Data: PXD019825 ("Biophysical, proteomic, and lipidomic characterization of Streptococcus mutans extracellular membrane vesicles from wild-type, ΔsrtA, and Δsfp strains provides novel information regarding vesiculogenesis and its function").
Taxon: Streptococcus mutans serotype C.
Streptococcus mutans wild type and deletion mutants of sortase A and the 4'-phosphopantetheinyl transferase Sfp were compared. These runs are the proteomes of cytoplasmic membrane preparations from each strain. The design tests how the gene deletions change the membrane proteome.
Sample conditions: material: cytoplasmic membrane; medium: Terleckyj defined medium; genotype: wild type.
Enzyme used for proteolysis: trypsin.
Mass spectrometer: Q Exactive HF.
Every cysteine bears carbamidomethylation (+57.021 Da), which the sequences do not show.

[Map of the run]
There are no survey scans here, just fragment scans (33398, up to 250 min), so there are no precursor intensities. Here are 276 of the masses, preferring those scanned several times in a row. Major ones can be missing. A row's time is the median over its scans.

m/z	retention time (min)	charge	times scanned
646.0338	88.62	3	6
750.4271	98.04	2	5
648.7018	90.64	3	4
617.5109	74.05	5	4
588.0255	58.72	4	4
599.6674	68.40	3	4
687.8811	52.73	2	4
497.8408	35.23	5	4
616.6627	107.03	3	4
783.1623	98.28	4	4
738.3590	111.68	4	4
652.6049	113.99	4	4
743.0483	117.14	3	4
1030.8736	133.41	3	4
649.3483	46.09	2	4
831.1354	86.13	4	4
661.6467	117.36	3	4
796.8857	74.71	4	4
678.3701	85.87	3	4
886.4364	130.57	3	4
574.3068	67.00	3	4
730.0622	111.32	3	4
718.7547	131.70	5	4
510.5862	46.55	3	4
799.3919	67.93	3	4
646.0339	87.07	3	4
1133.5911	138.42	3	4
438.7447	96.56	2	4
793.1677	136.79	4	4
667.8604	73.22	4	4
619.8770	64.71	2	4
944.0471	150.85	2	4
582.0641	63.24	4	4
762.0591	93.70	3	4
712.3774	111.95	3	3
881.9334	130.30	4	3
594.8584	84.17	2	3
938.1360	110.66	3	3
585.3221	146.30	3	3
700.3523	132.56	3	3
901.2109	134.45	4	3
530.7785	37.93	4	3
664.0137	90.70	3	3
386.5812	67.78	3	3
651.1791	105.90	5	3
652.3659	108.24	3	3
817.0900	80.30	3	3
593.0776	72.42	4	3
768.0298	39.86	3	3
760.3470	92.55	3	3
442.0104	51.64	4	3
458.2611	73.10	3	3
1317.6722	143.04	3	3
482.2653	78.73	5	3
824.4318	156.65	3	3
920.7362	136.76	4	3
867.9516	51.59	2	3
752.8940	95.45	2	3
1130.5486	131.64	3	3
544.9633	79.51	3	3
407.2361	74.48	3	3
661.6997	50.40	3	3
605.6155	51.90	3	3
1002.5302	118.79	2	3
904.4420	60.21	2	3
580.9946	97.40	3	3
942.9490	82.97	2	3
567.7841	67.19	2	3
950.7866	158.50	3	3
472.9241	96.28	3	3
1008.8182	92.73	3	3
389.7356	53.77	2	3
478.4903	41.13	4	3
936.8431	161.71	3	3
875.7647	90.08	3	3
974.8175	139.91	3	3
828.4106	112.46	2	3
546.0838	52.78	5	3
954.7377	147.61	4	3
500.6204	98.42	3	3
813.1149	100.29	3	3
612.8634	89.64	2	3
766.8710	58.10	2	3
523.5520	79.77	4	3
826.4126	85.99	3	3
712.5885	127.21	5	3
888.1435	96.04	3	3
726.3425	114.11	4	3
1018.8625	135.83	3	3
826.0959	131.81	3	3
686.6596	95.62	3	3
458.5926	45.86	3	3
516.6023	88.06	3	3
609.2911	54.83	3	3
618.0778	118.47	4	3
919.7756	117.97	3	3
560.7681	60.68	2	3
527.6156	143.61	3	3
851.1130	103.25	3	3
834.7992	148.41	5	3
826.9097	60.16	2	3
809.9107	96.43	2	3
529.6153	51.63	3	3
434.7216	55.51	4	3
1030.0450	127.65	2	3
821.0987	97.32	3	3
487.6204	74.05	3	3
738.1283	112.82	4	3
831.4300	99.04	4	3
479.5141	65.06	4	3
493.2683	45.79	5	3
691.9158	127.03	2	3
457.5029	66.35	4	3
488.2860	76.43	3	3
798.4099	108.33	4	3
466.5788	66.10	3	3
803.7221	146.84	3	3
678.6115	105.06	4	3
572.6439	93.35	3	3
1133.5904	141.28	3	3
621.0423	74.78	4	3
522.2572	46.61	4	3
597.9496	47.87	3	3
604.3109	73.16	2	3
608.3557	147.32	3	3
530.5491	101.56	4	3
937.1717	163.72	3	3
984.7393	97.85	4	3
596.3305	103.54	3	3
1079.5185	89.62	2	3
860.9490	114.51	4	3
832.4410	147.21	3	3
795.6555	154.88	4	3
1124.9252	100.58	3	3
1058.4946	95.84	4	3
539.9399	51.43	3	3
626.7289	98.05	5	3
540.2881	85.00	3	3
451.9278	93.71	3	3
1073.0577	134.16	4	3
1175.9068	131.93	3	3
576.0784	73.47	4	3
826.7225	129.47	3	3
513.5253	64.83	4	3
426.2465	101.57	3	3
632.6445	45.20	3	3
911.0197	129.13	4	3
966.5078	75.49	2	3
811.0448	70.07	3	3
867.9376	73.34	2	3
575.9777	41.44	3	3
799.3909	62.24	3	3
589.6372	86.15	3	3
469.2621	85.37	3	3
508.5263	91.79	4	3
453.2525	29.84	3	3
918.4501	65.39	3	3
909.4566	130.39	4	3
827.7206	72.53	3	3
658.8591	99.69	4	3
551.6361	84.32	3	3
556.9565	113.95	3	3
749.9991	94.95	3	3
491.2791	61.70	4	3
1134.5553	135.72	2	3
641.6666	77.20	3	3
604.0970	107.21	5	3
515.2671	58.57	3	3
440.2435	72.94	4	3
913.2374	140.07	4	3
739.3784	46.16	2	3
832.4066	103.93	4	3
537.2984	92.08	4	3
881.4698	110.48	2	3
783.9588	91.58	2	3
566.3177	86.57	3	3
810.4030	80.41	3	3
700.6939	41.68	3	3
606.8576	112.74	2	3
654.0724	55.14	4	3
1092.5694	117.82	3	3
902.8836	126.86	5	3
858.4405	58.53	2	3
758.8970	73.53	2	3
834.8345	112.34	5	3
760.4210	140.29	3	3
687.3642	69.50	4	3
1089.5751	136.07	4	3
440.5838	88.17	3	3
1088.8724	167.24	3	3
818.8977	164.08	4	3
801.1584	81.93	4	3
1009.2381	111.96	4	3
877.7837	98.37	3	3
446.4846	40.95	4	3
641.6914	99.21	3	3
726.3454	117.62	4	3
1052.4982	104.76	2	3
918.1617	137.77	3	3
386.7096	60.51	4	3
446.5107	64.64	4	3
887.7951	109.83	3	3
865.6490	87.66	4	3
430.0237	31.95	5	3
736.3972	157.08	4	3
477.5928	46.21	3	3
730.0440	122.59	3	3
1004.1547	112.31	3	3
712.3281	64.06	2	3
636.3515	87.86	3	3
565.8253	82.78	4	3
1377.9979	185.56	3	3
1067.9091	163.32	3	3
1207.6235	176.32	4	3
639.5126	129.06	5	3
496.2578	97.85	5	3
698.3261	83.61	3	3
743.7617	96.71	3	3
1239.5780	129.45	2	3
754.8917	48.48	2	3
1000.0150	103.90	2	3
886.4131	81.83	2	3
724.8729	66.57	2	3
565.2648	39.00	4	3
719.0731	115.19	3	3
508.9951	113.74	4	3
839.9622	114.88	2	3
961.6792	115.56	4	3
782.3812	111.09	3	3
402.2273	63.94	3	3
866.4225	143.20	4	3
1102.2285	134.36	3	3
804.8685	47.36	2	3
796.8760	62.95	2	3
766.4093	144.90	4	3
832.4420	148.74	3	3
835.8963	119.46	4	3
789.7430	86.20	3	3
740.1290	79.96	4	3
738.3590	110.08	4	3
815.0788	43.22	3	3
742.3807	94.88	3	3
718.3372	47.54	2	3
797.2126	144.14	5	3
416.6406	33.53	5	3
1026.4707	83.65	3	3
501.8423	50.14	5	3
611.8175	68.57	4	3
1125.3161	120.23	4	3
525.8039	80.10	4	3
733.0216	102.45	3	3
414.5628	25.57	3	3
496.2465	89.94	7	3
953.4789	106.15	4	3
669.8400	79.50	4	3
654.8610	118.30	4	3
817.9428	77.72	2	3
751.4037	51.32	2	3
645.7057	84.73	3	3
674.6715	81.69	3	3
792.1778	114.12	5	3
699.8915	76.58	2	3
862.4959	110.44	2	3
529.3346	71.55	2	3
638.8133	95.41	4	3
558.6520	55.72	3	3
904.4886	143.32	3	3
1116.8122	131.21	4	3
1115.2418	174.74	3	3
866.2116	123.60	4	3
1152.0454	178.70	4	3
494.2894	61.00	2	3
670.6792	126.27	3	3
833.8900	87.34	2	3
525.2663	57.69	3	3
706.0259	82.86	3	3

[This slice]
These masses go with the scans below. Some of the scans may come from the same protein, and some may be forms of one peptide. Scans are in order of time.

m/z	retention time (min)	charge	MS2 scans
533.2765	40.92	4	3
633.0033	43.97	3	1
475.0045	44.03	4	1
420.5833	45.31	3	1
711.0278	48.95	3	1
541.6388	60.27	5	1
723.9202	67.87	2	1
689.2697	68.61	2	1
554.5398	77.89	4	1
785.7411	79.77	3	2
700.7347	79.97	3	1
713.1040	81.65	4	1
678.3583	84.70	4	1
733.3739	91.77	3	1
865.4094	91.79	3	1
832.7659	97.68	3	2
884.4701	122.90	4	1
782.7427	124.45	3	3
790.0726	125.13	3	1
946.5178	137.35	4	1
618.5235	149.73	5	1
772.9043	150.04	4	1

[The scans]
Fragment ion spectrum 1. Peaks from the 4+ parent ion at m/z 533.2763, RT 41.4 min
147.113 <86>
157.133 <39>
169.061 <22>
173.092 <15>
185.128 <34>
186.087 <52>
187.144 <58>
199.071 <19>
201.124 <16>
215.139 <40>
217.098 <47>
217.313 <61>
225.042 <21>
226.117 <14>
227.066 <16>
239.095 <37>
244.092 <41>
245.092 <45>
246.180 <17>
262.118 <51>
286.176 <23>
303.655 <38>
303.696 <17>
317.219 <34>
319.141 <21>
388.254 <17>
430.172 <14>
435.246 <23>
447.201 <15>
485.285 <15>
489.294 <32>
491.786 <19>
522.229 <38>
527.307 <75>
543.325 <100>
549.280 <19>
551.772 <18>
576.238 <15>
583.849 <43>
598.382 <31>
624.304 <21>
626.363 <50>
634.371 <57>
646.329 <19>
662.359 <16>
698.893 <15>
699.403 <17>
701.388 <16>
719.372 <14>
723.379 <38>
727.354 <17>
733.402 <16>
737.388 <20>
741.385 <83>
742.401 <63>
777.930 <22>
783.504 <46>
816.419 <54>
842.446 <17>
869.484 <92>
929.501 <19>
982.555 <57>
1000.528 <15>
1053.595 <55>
Peak identities: y1 +K at 147.113, y2 +V at 246.180, y3 +A at 317.219, y4 +A at 388.254, y5 +T at 489.294, y6 +H at 626.363, y7 +D at 741.385, y8 +K at 869.484, y8++ at 435.246, y9 +I at 982.555, y9++ at 491.786, y10 +A at 1053.595, y10++ at 527.307, y11++ +L at 583.849, y12++ +T at 634.371, y13++ +E at 698.893, y14++ +S at 742.401, y15++ +A at 777.930, y16++ +E at 842.446, b2 +FN at 262.118, b3 +G at 319.141, b4 +Q at 447.201, b5 +E at 576.238, y7-H2O at 723.379, y14-H2O++ at 733.402, b2-NH3 at 245.092, b4-NH3 at 430.172, int. LA-CO at 157.133, int. TA at 173.092, int. LA at 185.128, int. GQ at 186.087, int. TL-CO at 187.144, int. TL at 215.139, int. TLA at 286.176
Best candidate: FNGQEASETLAIKDHTAAVK
P(correct): 99%

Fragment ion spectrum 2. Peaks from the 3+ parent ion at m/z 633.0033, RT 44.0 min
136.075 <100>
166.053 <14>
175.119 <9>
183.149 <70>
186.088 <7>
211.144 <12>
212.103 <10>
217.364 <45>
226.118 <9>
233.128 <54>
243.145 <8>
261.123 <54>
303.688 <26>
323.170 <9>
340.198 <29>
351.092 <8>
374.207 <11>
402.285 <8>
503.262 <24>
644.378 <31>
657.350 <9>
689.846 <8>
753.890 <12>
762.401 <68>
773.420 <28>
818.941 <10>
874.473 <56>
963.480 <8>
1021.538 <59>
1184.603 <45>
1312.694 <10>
Peak identities: y3 +VRK at 402.285, y5 +NQ at 644.378, y6 +E at 773.420, y7 +T at 874.473, y8 +F at 1021.538, y9 +Y at 1184.603, y10 +K at 1312.694, y12++ +PN at 762.401, y13++ +L at 818.941, b2 +YP at 261.123, b3 +L at 374.207, y12-NH3++ at 753.890, b8-H2O++ at 503.262, a2 at 233.128, int. PL-CO at 183.149, int. PL at 211.144, int. PN at 212.103, int. NK at 243.145, int. PNK at 340.198, Imm-Y at 136.075
Best candidate: YPLPNKYFTENQVRK
P(correct): 99%

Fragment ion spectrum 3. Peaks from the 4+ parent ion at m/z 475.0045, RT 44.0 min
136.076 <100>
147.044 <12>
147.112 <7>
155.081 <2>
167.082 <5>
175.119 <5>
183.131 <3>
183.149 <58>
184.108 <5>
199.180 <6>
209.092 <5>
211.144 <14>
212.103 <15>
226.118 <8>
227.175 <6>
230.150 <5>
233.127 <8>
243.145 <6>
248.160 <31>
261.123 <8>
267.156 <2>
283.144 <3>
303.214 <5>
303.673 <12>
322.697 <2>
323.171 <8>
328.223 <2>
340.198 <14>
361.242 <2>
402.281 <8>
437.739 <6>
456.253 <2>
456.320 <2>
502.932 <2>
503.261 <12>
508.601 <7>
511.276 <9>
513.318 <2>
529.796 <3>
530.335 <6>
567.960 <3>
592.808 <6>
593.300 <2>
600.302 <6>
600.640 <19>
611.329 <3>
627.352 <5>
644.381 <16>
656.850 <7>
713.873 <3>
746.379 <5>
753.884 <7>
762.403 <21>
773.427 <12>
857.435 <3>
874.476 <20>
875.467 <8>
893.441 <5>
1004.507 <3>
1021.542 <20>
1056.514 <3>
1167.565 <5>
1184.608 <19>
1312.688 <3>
The same neutral mass as scan 2, at another charge and at about the same time. The peaks in common include that scan's y3, y5, y6, y7, y8, y9, y10 and y12++.
Peak identities: y1 +K at 147.112, y2 +R at 303.214, y3 +V at 402.281, y4 +Q at 530.335, y5 +N at 644.381, y5++ at 322.697, y6 +E at 773.427, y7 +T at 874.476, y7++ at 437.739, y8 +F at 1021.542, y8++ at 511.276, y9 +Y at 1184.608, y9++ at 592.808, y10 +K at 1312.688, y10++ at 656.850, y11++ +N at 713.873, y12++ +P at 762.403, y12+++ at 508.601, b2 +YP at 261.123, y4-NH3 at 513.318, y5-NH3 at 627.352, y7-NH3 at 857.435, y8-NH3 at 1004.507, y9-NH3 at 1167.565, y12-NH3++ at 753.884, b8-H2O++ at 503.261, a2 at 233.127, int. PL-CO at 183.149, int. PN-CO at 184.108, int. PL at 211.144, int. PN at 212.103, int. NK at 243.145, int. PNK at 340.198, Imm-Y at 136.076
Best candidate: YPLPNKYFTENQVRK
P(correct): 99%

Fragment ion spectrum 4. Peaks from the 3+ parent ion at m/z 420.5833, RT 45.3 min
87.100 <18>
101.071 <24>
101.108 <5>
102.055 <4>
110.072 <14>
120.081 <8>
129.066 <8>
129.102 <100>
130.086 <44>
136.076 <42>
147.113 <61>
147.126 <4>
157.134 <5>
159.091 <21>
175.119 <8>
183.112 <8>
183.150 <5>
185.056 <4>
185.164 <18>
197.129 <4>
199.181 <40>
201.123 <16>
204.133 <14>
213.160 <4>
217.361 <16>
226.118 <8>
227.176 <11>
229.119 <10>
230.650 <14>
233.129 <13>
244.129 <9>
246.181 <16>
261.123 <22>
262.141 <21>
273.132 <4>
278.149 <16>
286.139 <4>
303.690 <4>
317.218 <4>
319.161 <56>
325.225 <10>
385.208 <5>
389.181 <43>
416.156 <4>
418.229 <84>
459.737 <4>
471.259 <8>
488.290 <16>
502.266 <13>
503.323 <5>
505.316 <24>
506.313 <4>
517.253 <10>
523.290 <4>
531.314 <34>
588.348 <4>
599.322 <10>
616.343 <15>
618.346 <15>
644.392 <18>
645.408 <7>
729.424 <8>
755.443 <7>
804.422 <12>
Peak identities: y1 +K at 147.113, y2 +D at 262.141, y3 +G at 319.161, y4 +V at 418.229, y5 +I at 531.314, y6 +L at 644.392, b3 +KVP at 325.225, b4 +Y at 488.290, b5 +Q at 616.343, b6 +L at 729.424, y1-H2O at 129.102, y1-NH3 at 130.086, y2-H2O at 244.129, y7-NH3 at 755.443, b4-NH3 at 471.259, b5-NH3 at 599.322, a1 at 101.108, a5 at 588.348, int. IV-CO at 185.164, int. VP at 197.129, int. LI-CO at 199.181, int. IV at 213.160, int. LI at 227.176, int. PY-CO at 233.129, int. PY at 261.123, int. IVGD at 385.208, int. PYQ at 389.181, int. PYQL at 502.266, Imm-Q at 101.071, Imm-Y at 136.076
Best candidate: KVPYQLIVGDK
P(correct): 99%

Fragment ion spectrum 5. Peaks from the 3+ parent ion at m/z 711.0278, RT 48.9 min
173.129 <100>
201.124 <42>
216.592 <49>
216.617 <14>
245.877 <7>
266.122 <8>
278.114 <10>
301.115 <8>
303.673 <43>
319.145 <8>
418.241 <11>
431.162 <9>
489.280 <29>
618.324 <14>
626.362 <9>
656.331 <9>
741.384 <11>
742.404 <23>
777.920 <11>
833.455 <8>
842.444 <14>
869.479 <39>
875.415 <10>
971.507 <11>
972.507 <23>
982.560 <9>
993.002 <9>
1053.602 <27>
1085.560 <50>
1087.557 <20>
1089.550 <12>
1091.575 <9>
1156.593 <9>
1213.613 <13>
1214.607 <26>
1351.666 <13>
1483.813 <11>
Relative to scan 1, the neutral mass is about 0.99 Da heavier. The peaks in common include scan 1's y6, y7, y8, y9, y10, y14++, y15++ and y16++.
Peak identities: y6 at 626.362, y7 +D at 741.384, y8 +K at 869.479, y9 +I at 982.560, y10 +A at 1053.602, y14 at 1483.813, y14++ at 742.404, y15++ +A at 777.920, y16++ +E at 842.444, int. N(+0.98)GQ at 301.115
Best candidate: FN(+0.98)GQEASETLAIKDHTAAVK
P(correct): 85%

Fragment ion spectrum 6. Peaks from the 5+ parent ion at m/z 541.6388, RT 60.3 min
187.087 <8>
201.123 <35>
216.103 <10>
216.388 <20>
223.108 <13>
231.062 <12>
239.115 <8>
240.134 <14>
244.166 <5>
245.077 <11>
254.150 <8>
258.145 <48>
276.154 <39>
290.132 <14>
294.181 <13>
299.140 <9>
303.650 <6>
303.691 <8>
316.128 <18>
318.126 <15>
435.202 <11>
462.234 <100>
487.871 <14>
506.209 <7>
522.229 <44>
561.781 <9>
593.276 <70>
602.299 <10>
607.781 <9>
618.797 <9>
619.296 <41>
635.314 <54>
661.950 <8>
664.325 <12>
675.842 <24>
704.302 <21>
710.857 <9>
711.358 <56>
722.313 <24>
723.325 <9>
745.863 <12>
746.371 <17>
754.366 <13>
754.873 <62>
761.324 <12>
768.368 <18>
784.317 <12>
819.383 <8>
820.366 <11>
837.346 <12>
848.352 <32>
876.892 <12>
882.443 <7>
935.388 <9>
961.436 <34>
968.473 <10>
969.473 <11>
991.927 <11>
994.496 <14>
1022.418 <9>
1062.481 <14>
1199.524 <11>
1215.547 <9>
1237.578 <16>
Peak identities: y2 +EK at 276.154, y3 +W at 462.234, y4 +M at 593.276, y5 +E at 722.313, y6 +D at 837.346, b2 +LS at 201.123, b5 +YRD at 635.314, b8 +PND at 961.436, b9 +T at 1062.481, b10 +H at 1199.524, b11++ +K at 664.325, b12++ +Y at 745.863, b13++ +F at 819.383, b14++ +D at 876.892, b16++ +DD at 991.927, y2-H2O at 258.145, y3-NH3++ at 223.108, y5-H2O at 704.302, int. DD at 231.062, int. TH at 239.115, int. DE at 245.077, int. MW-CO at 290.132, int. WE at 316.128, int. MW at 318.126, int. SYRD at 522.229, b12++ iso1 at 746.371
Best candidate: LSYRDPNDTHKYFDDDEMWEK
P(correct): 99%

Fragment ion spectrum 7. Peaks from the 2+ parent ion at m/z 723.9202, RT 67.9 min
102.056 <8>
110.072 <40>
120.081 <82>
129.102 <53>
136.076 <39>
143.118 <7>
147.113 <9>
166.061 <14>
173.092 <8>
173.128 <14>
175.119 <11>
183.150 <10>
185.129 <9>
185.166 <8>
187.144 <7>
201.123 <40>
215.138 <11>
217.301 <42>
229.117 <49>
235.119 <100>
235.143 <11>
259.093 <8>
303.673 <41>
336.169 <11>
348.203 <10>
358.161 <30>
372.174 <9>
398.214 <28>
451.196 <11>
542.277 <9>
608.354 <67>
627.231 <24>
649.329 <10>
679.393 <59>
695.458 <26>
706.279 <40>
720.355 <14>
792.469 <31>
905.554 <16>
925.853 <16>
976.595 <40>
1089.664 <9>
Peak identities: y1 +K at 147.113, y3 +HN at 398.214, y5 +PL at 608.354, y6 +A at 679.393, y7 +L at 792.469, y8 +L at 905.554, y9 +A at 976.595, y10 +L at 1089.664, b2 +VE at 229.117, b3 +E at 358.161, b5 +LA at 542.277, y1-H2O at 129.102, a2 at 201.123, int. PLH at 348.203, int. EEL at 372.174, Imm-E at 102.056, Imm-H at 110.072
Best candidate: VEELALLAPLHNK
P(correct): 99%

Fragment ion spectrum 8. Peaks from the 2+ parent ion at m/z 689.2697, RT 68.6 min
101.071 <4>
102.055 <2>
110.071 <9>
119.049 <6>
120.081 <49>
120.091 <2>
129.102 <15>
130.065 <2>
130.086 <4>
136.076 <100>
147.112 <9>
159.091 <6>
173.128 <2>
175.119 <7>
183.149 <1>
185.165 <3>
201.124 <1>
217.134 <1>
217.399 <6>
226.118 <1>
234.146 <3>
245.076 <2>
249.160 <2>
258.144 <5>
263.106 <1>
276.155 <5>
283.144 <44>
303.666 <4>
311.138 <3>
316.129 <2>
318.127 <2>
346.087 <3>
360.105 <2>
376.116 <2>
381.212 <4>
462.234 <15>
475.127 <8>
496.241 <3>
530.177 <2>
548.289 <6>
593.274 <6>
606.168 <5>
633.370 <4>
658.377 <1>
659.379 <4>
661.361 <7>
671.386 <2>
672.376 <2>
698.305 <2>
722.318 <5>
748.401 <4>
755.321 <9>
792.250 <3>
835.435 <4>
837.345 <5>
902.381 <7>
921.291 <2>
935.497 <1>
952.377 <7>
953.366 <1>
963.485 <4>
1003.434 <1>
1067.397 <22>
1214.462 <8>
Relative to scan 6, the neutral mass is about 1326.63 Da lighter. The peaks in common include scan 6's y2, y3, y4, y5 and y6.
Peak identities: y1 +K at 147.112, y2 +E at 276.155, y3 +W at 462.234, y4 +M at 593.274, y5 +E at 722.318, y6 +D at 837.345, y7 +D at 952.377, y8 +D at 1067.397, y9 +F at 1214.462, b2 +YF at 311.138, y1-H2O at 129.102, y1-NH3 at 130.086, y2-H2O at 258.144, a2 at 283.144, int. DE at 245.076, int. WE at 316.129, int. MW at 318.127, int. DDD at 346.087, int. DDE at 360.105, int. DEM at 376.116, int. DDDE at 475.127, Imm-E at 102.055, Imm-F at 120.081, Imm-Y at 136.076, Imm-W at 159.091
Best candidate: YFDDDEMWEK
P(correct): 99%

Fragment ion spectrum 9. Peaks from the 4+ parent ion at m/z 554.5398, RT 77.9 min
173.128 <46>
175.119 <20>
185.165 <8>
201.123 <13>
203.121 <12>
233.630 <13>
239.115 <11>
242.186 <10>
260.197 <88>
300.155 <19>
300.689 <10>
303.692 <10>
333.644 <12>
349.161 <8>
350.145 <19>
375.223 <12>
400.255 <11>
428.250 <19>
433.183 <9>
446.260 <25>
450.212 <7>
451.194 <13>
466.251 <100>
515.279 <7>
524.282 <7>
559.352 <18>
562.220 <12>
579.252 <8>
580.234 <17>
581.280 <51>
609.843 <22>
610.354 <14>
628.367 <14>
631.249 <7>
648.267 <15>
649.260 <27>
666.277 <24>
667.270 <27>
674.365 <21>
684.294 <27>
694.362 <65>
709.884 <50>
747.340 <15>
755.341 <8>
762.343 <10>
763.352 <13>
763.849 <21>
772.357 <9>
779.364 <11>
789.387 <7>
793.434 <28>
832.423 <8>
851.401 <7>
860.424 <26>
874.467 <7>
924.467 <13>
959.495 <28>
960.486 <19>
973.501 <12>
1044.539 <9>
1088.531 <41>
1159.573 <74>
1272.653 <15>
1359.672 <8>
Peak identities: y2 +IK at 260.197, y3 +D at 375.223, y4 +A at 446.260, y10++ at 609.843, y11++ +E at 674.365, y12++ +A at 709.884, y15++ +ESI at 874.467, b6 at 684.294, b13++ at 772.357, y2-H2O at 242.186, y4-H2O at 428.250, b3-H2O at 349.161, b3-NH3 at 350.145, b4-H2O at 450.212, b4-NH3 at 451.194, b5-H2O at 579.252, b5-NH3 at 580.234, b6-H2O at 666.277, b6-NH3 at 667.270, b6-H2O++ at 333.644, b7-H2O at 779.364, b13-H2O++ at 763.352, b13-NH3++ at 763.849, int. LAD at 300.155
Best candidate: QTHTESIAEFRENILADIK
P(correct): 99%

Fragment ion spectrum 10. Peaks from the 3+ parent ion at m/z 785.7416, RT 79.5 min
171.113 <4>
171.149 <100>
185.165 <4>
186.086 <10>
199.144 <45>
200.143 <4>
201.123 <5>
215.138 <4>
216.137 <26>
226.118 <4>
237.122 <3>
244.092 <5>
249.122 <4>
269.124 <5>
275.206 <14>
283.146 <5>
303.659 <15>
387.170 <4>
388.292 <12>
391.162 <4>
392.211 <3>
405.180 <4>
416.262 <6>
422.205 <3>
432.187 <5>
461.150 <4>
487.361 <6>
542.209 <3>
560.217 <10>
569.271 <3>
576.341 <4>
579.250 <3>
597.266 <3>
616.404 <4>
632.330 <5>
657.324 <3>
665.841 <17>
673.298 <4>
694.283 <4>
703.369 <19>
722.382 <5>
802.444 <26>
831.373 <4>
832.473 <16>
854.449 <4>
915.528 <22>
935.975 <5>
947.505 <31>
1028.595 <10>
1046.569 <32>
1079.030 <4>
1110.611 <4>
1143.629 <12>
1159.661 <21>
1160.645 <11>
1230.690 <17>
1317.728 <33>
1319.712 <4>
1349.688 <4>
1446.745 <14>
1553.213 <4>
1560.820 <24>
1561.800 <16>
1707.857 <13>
Peak identities: y2 +KK at 275.206, y3 +I at 388.292, y4 +V at 487.361, y5 +E at 616.404, y7 +SE at 832.473, y8 +D at 947.505, y9 +V at 1046.569, y10 +L at 1159.661, y11 +A at 1230.690, y12 +S at 1317.728, y13 +E at 1446.745, y14 +N at 1560.820, y15 +F at 1707.857, y15++ at 854.449, y16++ +Y at 935.975, y20++ at 1079.030, b2 +VV at 199.144, a2 at 171.149, int. VA at 171.113, int. AGG at 186.086, int. NE at 244.092, int. FNE at 391.162, int. DSEE at 461.150
Best candidate: VVAGGTYFNESALVDSEEVIKK
P(correct): 99%

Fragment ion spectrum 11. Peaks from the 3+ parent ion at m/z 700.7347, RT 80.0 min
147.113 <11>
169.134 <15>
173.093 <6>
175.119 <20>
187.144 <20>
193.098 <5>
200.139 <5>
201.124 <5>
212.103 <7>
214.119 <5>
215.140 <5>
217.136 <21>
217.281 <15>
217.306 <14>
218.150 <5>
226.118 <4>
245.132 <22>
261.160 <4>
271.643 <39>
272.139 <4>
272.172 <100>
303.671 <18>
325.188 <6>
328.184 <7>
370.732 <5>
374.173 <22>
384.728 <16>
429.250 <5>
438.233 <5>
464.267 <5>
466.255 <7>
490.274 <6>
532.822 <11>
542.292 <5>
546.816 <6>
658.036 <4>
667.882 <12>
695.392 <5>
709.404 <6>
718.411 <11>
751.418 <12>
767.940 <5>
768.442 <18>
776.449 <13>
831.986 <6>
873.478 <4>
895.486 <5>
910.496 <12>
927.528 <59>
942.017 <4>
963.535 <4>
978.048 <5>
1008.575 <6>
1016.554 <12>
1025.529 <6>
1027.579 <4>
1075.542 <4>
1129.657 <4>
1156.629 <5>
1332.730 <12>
Peak identities: y1 +R at 175.119, y13 at 1332.730, b5 at 542.292, b7 +LL at 768.442, b19++ at 963.535, y7-NH3++ at 328.184, y18-H2O++ at 927.528, a2 at 201.124
Best candidate: VEELALLAPLHNKANAAGIR
P(correct): 60%

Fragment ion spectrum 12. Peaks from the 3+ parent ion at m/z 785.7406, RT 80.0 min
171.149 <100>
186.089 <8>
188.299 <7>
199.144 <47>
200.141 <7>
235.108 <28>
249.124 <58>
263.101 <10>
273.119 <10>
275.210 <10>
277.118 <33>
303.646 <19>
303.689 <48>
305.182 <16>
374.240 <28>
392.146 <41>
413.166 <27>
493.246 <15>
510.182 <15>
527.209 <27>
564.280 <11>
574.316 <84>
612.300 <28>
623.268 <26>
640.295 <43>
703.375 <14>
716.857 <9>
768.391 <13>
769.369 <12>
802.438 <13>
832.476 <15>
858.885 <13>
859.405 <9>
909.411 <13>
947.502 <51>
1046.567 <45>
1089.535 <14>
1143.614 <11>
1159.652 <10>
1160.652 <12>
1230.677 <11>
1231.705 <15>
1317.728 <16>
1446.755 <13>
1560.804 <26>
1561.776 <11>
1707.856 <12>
Same precursor as scan 10. Shared peaks include scan 10's y8, y9, y10, y11, y12, y13, y14 and y15.
Peak identities: y2 +KK at 275.210, y7 at 832.476, y8 +D at 947.502, y9 +V at 1046.567, y10 +L at 1159.652, y11 +A at 1230.677, y12 +S at 1317.728, y13 +E at 1446.755, y14 +N at 1560.804, y15 +F at 1707.856, b2 +VV at 199.144, a2 at 171.149, y10 iso1 at 1160.652
Best candidate: VVAGGTYFNESALVDSEEVIKK
P(correct): 99%

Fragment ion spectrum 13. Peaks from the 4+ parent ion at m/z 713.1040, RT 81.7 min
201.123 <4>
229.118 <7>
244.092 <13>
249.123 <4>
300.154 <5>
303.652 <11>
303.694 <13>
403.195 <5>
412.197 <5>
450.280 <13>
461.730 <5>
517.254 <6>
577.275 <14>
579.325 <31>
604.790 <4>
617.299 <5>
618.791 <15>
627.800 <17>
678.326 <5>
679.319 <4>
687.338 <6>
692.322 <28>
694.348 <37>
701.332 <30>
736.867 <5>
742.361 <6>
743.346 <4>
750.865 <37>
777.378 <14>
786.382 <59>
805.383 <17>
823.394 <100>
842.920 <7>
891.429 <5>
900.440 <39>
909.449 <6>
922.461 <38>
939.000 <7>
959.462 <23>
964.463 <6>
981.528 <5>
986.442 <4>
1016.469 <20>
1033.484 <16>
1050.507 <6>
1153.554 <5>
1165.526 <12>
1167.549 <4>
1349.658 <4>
Peak identities: y3 +FKR at 450.280, y4 +E at 579.325, y5 +D at 694.348, y6 +E at 823.394, y6++ at 412.197, y7 +V at 922.461, y7++ at 461.730, y8 +Q at 1050.507, y9 +D at 1165.526, y11 +AL at 1349.658, y20++ at 1167.549, b5 at 617.299, b8 +LND at 959.462, b9 +G at 1016.469, b10 +H at 1153.554, b10++ at 577.275, b11++ +T at 627.800, b12++ +F at 701.332, b13++ +V at 750.865, b14++ +A at 786.382, b15++ +L at 842.920, b16++ +D at 900.440, b17++ +Q at 964.463, y6-H2O at 805.383, y6-H2O++ at 403.195, y8-NH3 at 1033.484, y8-NH3++ at 517.254, b5-H2O++ at 300.154, b11-H2O++ at 618.791, b12-H2O++ at 692.322, b13-NH3++ at 742.361, b14-H2O++ at 777.378, b16-H2O++ at 891.429, int. LD-CO at 201.123, int. LD at 229.118, int. DQ at 244.092, int. TF at 249.123
Best candidate: VREMTLNDGHTFVALDQVEDEFKR
P(correct): 99%

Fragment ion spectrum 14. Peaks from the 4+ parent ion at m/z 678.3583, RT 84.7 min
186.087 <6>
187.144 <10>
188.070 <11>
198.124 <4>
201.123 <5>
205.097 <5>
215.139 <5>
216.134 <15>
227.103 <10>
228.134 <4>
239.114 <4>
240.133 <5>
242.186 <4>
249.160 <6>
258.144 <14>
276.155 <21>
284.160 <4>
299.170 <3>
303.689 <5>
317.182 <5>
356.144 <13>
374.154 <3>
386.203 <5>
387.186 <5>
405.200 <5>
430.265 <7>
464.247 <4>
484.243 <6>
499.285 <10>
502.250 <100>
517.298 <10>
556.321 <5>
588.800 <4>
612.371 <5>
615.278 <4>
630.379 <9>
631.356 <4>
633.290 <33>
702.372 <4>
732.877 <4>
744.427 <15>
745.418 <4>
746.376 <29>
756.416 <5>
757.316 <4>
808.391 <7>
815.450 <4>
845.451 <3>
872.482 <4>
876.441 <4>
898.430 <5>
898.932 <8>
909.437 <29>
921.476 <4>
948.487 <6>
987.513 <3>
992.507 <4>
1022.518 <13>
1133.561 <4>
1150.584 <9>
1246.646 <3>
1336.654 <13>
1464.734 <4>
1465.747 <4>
Peak identities: y2 +EK at 276.155, y3 +E at 405.200, y4 +P at 502.250, y5 +M at 633.290, y6 +L at 746.376, y7 +Y at 909.437, y8 +L at 1022.518, y9 +Q at 1150.584, y10 +W at 1336.654, y11 +K at 1464.734, y11++ at 732.877, y14++ +SSL at 876.441, y16++ +GS at 948.487, b2 +SK at 216.134, b3 +T at 317.182, b4 +I at 430.265, b5 +S at 517.298, b6 +I at 630.379, b7 +N at 744.427, b8 +A at 815.450, b9 +G at 872.482, b12 +SSS at 1133.561, b13 +L at 1246.646, y2-H2O at 258.144, y3-H2O at 387.186, y4-H2O at 484.243, y5-H2O at 615.278, b2-H2O at 198.124, b3-H2O at 299.170, b5-H2O at 499.285, b6-H2O at 612.371, int. NA at 186.087, int. TI-CO at 187.144, int. IS at 201.123, int. TI at 215.139, int. PE at 227.103, int. IN at 228.134, int. LK at 242.186, int. PEE at 356.144, int. SINA at 386.203, int. LKWQ at 556.321, y11 iso1 at 1465.747
Best candidate: SKTISINAGSSSLKWQLYLMPEEK
P(correct): 99%

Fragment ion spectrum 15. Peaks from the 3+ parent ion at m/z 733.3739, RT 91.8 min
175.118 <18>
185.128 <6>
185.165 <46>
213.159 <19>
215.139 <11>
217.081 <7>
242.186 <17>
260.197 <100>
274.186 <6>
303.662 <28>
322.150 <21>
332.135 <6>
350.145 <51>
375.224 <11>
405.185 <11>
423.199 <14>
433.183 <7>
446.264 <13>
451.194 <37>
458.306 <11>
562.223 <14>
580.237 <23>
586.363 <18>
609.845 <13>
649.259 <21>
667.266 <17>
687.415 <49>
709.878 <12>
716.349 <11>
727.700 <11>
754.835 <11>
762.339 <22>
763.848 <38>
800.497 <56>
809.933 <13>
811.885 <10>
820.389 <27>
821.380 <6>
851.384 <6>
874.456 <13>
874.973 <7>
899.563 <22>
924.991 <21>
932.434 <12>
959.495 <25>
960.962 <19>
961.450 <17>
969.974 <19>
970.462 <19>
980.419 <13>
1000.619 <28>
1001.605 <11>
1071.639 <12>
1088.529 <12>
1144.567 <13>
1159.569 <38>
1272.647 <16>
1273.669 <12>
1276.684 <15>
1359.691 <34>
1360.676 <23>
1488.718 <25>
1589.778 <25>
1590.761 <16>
Compared with scan 9, the neutral mass is about 17.03 Da lighter. Recurring here: scan 9's y2, y3, y4, y10++, y12++ and y15++. Moved by the same mass, divided by the ion's charge: scan 9's b6 to 667.266, b13++ to 763.848.
Peak identities: y2 +IK at 260.197, y3 +D at 375.224, y4 +A at 446.264, y10++ at 609.845, y12++ +AE at 709.878, y14++ +SI at 809.933, y15++ +E at 874.456, y16++ +T at 924.991, b3 +(-17.03)-QTH at 350.145, b4 +T at 451.194, b5 +E at 580.237, b6 +S at 667.266, b8 +IA at 851.384, b9 +E at 980.419, b13++ at 763.848, b14++ +I at 820.389, b17++ +LAD at 969.974, y2-H2O at 242.186, b3-H2O at 332.135, b4-H2O at 433.183, b5-H2O at 562.223, b6-H2O at 649.259, b7-H2O at 762.339, b13-H2O++ at 754.835, b14-NH3++ at 811.885, b17-H2O++ at 960.962, b17-NH3++ at 961.450, a3 at 322.150, a4 at 423.199, precursor-NH3+++ at 727.700, int. IA at 185.128, int. ES at 217.081
Best candidate: (-17.03)-QTHTESIAEFRENILADIK
P(correct): 99%
Apparently also in the isolation window: LVSEVASKTNDIAGDGTTTATVLTQAIVR, charge 4, m/z 733.65; its peaks: y1 at 175.118, b2 at 213.159, y2 at 274.186, y4 at 458.306, y5 at 586.363, y6 at 687.415, y7 at 800.497, y8 at 899.563, y9 at 1000.619

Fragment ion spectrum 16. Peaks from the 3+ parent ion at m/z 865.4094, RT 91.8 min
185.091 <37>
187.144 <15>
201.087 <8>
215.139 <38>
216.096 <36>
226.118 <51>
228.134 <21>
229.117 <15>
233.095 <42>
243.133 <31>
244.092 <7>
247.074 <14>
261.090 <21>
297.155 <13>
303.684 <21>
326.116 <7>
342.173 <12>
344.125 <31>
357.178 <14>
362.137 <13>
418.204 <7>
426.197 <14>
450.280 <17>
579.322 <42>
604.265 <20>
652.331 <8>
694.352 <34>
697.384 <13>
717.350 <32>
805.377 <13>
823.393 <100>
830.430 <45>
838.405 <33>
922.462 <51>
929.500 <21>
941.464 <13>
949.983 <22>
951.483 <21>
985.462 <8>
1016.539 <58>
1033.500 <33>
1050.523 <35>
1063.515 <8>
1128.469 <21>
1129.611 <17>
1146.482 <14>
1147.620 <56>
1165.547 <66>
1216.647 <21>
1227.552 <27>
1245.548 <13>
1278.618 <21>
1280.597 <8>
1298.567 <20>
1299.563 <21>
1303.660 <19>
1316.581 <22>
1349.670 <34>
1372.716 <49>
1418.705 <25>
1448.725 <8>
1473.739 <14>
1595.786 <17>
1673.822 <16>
Compared with scan 13, the neutral mass is about 255.18 Da lighter. Recurring here: scan 13's y3, y4, y5, y6, y7, y8, y9 and y11.
Peak identities: y3 +FKR at 450.280, y4 +E at 579.322, y5 +D at 694.352, y6 +E at 823.393, y7 +V at 922.462, y8 +Q at 1050.523, y9 +D at 1165.547, y10 +L at 1278.618, y11 +A at 1349.670, y12 +V at 1448.725, y13 +F at 1595.786, b2 +EM at 261.090, b3 +T at 362.137, b10 at 1146.482, b11 +V at 1245.548, b12 +A at 1316.581, y6-H2O at 805.377, y8-NH3 at 1033.500, b3-H2O at 344.125, b10-H2O at 1128.469, b11-H2O at 1227.552, b12-H2O at 1298.567, b12-NH3 at 1299.563, a2 at 233.095, int. TL-CO at 187.144, int. TL at 215.139, int. DQ-CO at 216.096, int. LN at 228.134, int. LD at 229.117, int. DQ at 244.092, int. LDQ at 357.178
Best candidate: EMTLNDGHTFVALDQVEDEFKR
P(correct): 99%

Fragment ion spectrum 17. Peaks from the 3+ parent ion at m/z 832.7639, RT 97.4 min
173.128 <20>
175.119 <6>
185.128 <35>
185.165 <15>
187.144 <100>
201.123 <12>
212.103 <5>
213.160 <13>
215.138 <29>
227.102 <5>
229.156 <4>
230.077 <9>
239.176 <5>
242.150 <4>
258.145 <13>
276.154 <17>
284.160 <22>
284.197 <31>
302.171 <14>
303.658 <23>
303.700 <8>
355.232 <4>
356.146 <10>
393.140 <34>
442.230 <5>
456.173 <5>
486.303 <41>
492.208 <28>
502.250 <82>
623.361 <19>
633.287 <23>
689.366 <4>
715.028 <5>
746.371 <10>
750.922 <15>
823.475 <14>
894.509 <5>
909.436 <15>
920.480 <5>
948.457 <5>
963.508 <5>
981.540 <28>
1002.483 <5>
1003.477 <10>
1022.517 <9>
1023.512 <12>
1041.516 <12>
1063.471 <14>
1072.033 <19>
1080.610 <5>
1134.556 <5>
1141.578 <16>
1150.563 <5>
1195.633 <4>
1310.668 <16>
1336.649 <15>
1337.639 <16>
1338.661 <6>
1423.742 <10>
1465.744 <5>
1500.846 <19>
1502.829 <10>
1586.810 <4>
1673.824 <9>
Against scan 14, this peptide measures about 214.13 Da lighter. Shared peaks include that scan's y2, y4, y5, y6, y7 and y8.
Peak identities: y2 +EK at 276.154, y4 +PE at 502.250, y5 +M at 633.287, y6 +L at 746.371, y7 +Y at 909.436, y8 +L at 1022.517, y10 +WQ(+0.98) at 1337.639, y11 +K at 1465.744, y18++ at 1041.516, y20++ +SI at 1141.578, b2 +TI at 215.138, b3 +S at 302.171, y2-H2O at 258.145, y9-NH3 at 1134.556, b3-H2O at 284.160, a2 at 187.144, int. PEE at 356.146
Best candidate: TISINAGSSSLKWQ(+0.98)LYLMPEEK
P(correct): 55%
Close rivals: TISIN(+0.98)AGSSSLKWQLYLMPEEK 35%

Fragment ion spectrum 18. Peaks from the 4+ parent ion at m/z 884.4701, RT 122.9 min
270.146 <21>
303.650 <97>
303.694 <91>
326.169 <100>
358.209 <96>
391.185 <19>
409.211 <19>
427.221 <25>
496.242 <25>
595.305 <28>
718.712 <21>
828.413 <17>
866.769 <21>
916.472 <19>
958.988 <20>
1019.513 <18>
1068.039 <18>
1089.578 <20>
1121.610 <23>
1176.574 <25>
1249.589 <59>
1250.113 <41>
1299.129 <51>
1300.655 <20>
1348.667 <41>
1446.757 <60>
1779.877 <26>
Peak identities: y3 +PNK at 358.209, y9 at 1121.610, y12 +PEV at 1446.757, y15 +TTM at 1779.877, y16++ +H at 958.988, y18++ +AF at 1068.039, y21++ +FDT at 1249.589, y22++ +V at 1299.129, y23++ +V at 1348.667, int. LPD at 326.169
Best candidate: ILPDITSVVVFDTAFHTTMPEVAYRYPLPNK
P(correct): 90%

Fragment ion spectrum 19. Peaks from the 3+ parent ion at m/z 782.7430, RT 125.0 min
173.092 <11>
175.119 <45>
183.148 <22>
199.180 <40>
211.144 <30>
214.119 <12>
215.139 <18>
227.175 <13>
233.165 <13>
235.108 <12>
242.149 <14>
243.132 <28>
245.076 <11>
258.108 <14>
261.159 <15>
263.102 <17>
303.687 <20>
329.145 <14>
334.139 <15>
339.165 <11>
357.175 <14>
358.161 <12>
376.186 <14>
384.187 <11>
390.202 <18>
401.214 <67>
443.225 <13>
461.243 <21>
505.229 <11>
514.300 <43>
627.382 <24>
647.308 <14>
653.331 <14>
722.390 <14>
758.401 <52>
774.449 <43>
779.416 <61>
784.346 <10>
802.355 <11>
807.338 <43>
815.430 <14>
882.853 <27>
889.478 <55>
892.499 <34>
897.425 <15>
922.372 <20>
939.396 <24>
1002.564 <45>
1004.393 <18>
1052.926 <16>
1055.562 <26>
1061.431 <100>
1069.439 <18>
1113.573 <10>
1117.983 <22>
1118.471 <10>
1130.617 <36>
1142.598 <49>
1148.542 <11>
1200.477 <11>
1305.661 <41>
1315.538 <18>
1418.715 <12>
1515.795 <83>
Peak identities: y1 +R at 175.119, y3 +PE at 401.214, y4 +L at 514.300, y5 +L at 627.382, y6 +F at 774.449, y7 +D at 889.478, y8 +L at 1002.564, y9 +Q at 1130.617, b2 +TA at 173.092, b8 at 802.355, y3-NH3 at 384.187, b8-H2O at 784.346, b9-H2O at 897.425, int. ALG at 242.149, int. QLD at 357.175, int. LDF at 376.186
Best candidate: TALGNDETLSTIQLDFLLPER
P(correct): 99%

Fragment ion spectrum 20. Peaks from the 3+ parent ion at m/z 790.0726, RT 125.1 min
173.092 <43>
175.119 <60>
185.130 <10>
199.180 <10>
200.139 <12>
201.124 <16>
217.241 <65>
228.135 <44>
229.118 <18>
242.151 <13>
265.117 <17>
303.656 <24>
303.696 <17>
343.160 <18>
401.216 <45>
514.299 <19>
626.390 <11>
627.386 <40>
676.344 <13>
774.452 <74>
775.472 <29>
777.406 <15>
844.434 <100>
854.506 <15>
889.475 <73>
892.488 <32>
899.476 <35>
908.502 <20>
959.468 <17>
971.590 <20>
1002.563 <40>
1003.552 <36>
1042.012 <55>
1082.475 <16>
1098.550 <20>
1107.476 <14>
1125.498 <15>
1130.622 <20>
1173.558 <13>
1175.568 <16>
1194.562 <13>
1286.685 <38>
Compared with scan 19, the neutral mass is about 21.99 Da heavier. The peaks in common include that scan's y1, y3, y4, y5, y6, y7, y8 and y9.
Peak identities: y1 +R at 175.119, y3 +PE at 401.216, y4 +L at 514.299, y5 +L at 627.386, y6 +F at 774.452, y7 +D at 889.475, y8 +L at 1002.563, y9 +Q at 1130.622, y18++ at 1042.012, b2 +TA at 173.092, b11 at 1125.498, int. AL at 185.130, int. LS at 201.124, int. LD at 229.118, int. IQ at 242.151
Best candidate: TALGNDETLSTIQLDFLLPER and a sodium ion in place of a proton (+21.982 Da), position not fixed by the fragments
P(correct): 90%

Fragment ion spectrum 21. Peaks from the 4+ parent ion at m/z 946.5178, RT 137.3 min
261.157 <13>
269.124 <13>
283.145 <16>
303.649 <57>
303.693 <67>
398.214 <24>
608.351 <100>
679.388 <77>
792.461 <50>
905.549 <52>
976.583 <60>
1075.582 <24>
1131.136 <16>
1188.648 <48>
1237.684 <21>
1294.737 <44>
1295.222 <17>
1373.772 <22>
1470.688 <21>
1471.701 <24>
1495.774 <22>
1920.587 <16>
Against scan 7, the neutral mass is about 2336.22 Da heavier. Recurring here: scan 7's y3, y5, y6, y7, y8 and y9.
Peak identities: y2 +NK at 261.157, y3 +H at 398.214, y5 +PL at 608.351, y6 +A at 679.388, y7 +L at 792.461, y8 +L at 905.549, y9 +A at 976.583, y22++ at 1237.684
Best candidate: VVAGGTYFNESALVDSEEVIKKVEELALLAPLHNK
P(correct): 60%

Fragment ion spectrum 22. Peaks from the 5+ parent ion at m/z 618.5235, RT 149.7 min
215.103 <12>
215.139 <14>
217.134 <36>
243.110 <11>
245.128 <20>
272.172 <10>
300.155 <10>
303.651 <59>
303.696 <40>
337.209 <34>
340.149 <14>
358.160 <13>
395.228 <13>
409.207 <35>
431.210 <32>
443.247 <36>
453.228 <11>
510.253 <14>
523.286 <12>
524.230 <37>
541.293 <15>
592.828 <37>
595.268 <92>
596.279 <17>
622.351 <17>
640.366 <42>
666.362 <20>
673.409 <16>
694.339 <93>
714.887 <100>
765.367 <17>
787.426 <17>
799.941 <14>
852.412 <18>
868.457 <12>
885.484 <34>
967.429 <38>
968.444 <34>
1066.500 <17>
Peak identities: y6 at 673.409, y6++ at 337.209, y8 +PD at 885.484, y8++ at 443.247, y10++ +WL at 592.828, y11++ +F at 666.362, y12++ +P at 714.887, y14++ +GL at 799.941, b3 +ELD at 358.160, y8-NH3 at 868.457, b3-H2O at 340.149, a2 at 215.139, int. GQG at 243.110, int. PFW at 431.210
Best candidate: ELDLFMISQEVGQGLPFWLPDGATIRR
P(correct): 90%
Apparently also in the isolation window: EGLLQVFVDSAVADFDK, charge 3, m/z 618.32; its peaks: b3 at 300.155, y3 at 409.207, y4 at 524.230, b5 at 541.293, y5 at 595.268, b6 at 640.366, y6 at 694.339, y8 at 852.412, y9 at 967.429, y10 at 1066.500

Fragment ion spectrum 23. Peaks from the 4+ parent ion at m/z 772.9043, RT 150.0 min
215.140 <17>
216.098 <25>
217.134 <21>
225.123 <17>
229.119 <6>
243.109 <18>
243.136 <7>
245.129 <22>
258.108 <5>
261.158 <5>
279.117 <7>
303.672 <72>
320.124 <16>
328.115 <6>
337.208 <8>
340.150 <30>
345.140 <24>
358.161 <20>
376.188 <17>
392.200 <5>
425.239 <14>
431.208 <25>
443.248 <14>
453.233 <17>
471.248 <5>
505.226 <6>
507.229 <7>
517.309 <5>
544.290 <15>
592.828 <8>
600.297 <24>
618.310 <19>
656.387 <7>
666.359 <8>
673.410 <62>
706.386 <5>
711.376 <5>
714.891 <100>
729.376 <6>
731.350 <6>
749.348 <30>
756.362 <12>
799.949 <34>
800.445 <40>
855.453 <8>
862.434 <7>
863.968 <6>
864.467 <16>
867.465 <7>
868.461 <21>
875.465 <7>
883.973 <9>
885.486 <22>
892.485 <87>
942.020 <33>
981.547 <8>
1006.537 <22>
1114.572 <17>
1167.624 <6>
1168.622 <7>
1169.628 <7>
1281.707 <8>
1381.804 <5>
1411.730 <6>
Same neutral mass as scan 22, in a different charge state and at about the same time. Recurring here: scan 22's y6, y6++, y8, y8++, y10++, y11++, y12++ and y14++.
Peak identities: y6 at 673.410, y6++ at 337.208, y8 +PD at 885.486, y8++ at 443.248, y10++ +WL at 592.828, y11++ +F at 666.359, y12++ +P at 714.891, y14++ +GL at 799.949, y15++ +Q at 863.968, y16++ +G at 892.485, y17++ +V at 942.020, y18++ +E at 1006.537, b2 +EL at 243.136, b3 +D at 358.161, b4 +L at 471.248, b5 +F at 618.310, b6 +M at 749.348, b7 +I at 862.434, y6-NH3 at 656.387, y8-H2O at 867.465, y8-NH3 at 868.461, y9-NH3 at 981.547, y10-NH3 at 1167.624, y12-NH3 at 1411.730, y12-NH3++ at 706.386, y15-NH3++ at 855.453, y16-NH3++ at 883.973, b2-H2O at 225.123, b3-H2O at 340.150, b4-H2O at 453.233, b5-H2O at 600.297, b6-H2O at 731.350, a2 at 215.140, int. SQ at 216.098, int. PF-CO at 217.134, int. LD at 229.119, int. GQG at 243.109, int. PF at 245.129, int. QE at 258.108, int. LF at 261.158, int. FM at 279.117, int. SQE at 345.140, int. DLF at 376.188, int. LFM at 392.200, int. PFW at 431.208, int. DLFM at 507.229, int. LPFW at 544.290, y14++ iso1 at 800.445, y10-NH3 iso1 at 1168.622, y10-NH3 iso2 at 1169.628
Best candidate: ELDLFMISQEVGQGLPFWLPDGATIRR
P(correct): 99%

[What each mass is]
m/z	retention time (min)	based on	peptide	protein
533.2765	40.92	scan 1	FNGQEASETLAIKDHTAAVK	ackA
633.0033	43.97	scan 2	YPLPNKYFTENQVRK	ackA
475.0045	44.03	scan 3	YPLPNKYFTENQVRK	ackA
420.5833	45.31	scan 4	KVPYQLIVGDK	thrS
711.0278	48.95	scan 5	FN(+0.98)GQEASETLAIKDHTAAVK	ackA
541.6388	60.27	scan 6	LSYRDPNDTHKYFDDDEMWEK	thrS
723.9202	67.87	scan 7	VEELALLAPLHNK	ackA
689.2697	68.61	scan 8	YFDDDEMWEK	thrS
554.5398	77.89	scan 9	QTHTESIAEFRENILADIK	thrS
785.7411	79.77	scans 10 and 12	VVAGGTYFNESALVDSEEVIKK	ackA
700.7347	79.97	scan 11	VEELALLAPLHNKANAAGIR (uncertain)	ackA, if the peptide is right
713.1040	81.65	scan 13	VREMTLNDGHTFVALDQVEDEFKR	thrS
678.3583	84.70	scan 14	SKTISINAGSSSLKWQLYLMPEEK	ackA
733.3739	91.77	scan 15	(-17.03)-QTHTESIAEFRENILADIK	thrS
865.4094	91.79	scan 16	EMTLNDGHTFVALDQVEDEFKR	thrS
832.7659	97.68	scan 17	TISINAGSSSLKWQ(+0.98)LYLMPEEK (site uncertain)	ackA
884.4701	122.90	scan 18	ILPDITSVVVFDTAFHTTMPEVAYRYPLPNK	ackA
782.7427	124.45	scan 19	TALGNDETLSTIQLDFLLPER	thrS
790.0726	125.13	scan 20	TALGNDETLSTIQLDFLLPER with a sodium ion in place of a proton (+21.982 Da) (unlocalised)	thrS
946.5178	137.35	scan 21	VVAGGTYFNESALVDSEEVIKKVEELALLAPLHNK (uncertain)	ackA, if the peptide is right
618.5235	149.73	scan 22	ELDLFMISQEVGQGLPFWLPDGATIRR	thrS
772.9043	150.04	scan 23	ELDLFMISQEVGQGLPFWLPDGATIRR	thrS

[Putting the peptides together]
- Scans 1, 2, 3, 5, 7, 10, 12, 14, 17 and 18: 7 peptides of Acetate kinase (ackA, Q8DS57). These scans cover residues 2-25, 46-65, 90-124 and 136-175 of its 399 residues. Scans 11 and 21 may belong here too.
- Scans 4, 6, 8, 9, 13, 15, 16, 19, 20, 22 and 23: 8 peptides of Threonine--tRNA ligase (thrS, Q8DT12). These scans cover residues 249-275, 378-401, 422-442, 478-498, 596-606 and 622-640 of its 649 residues.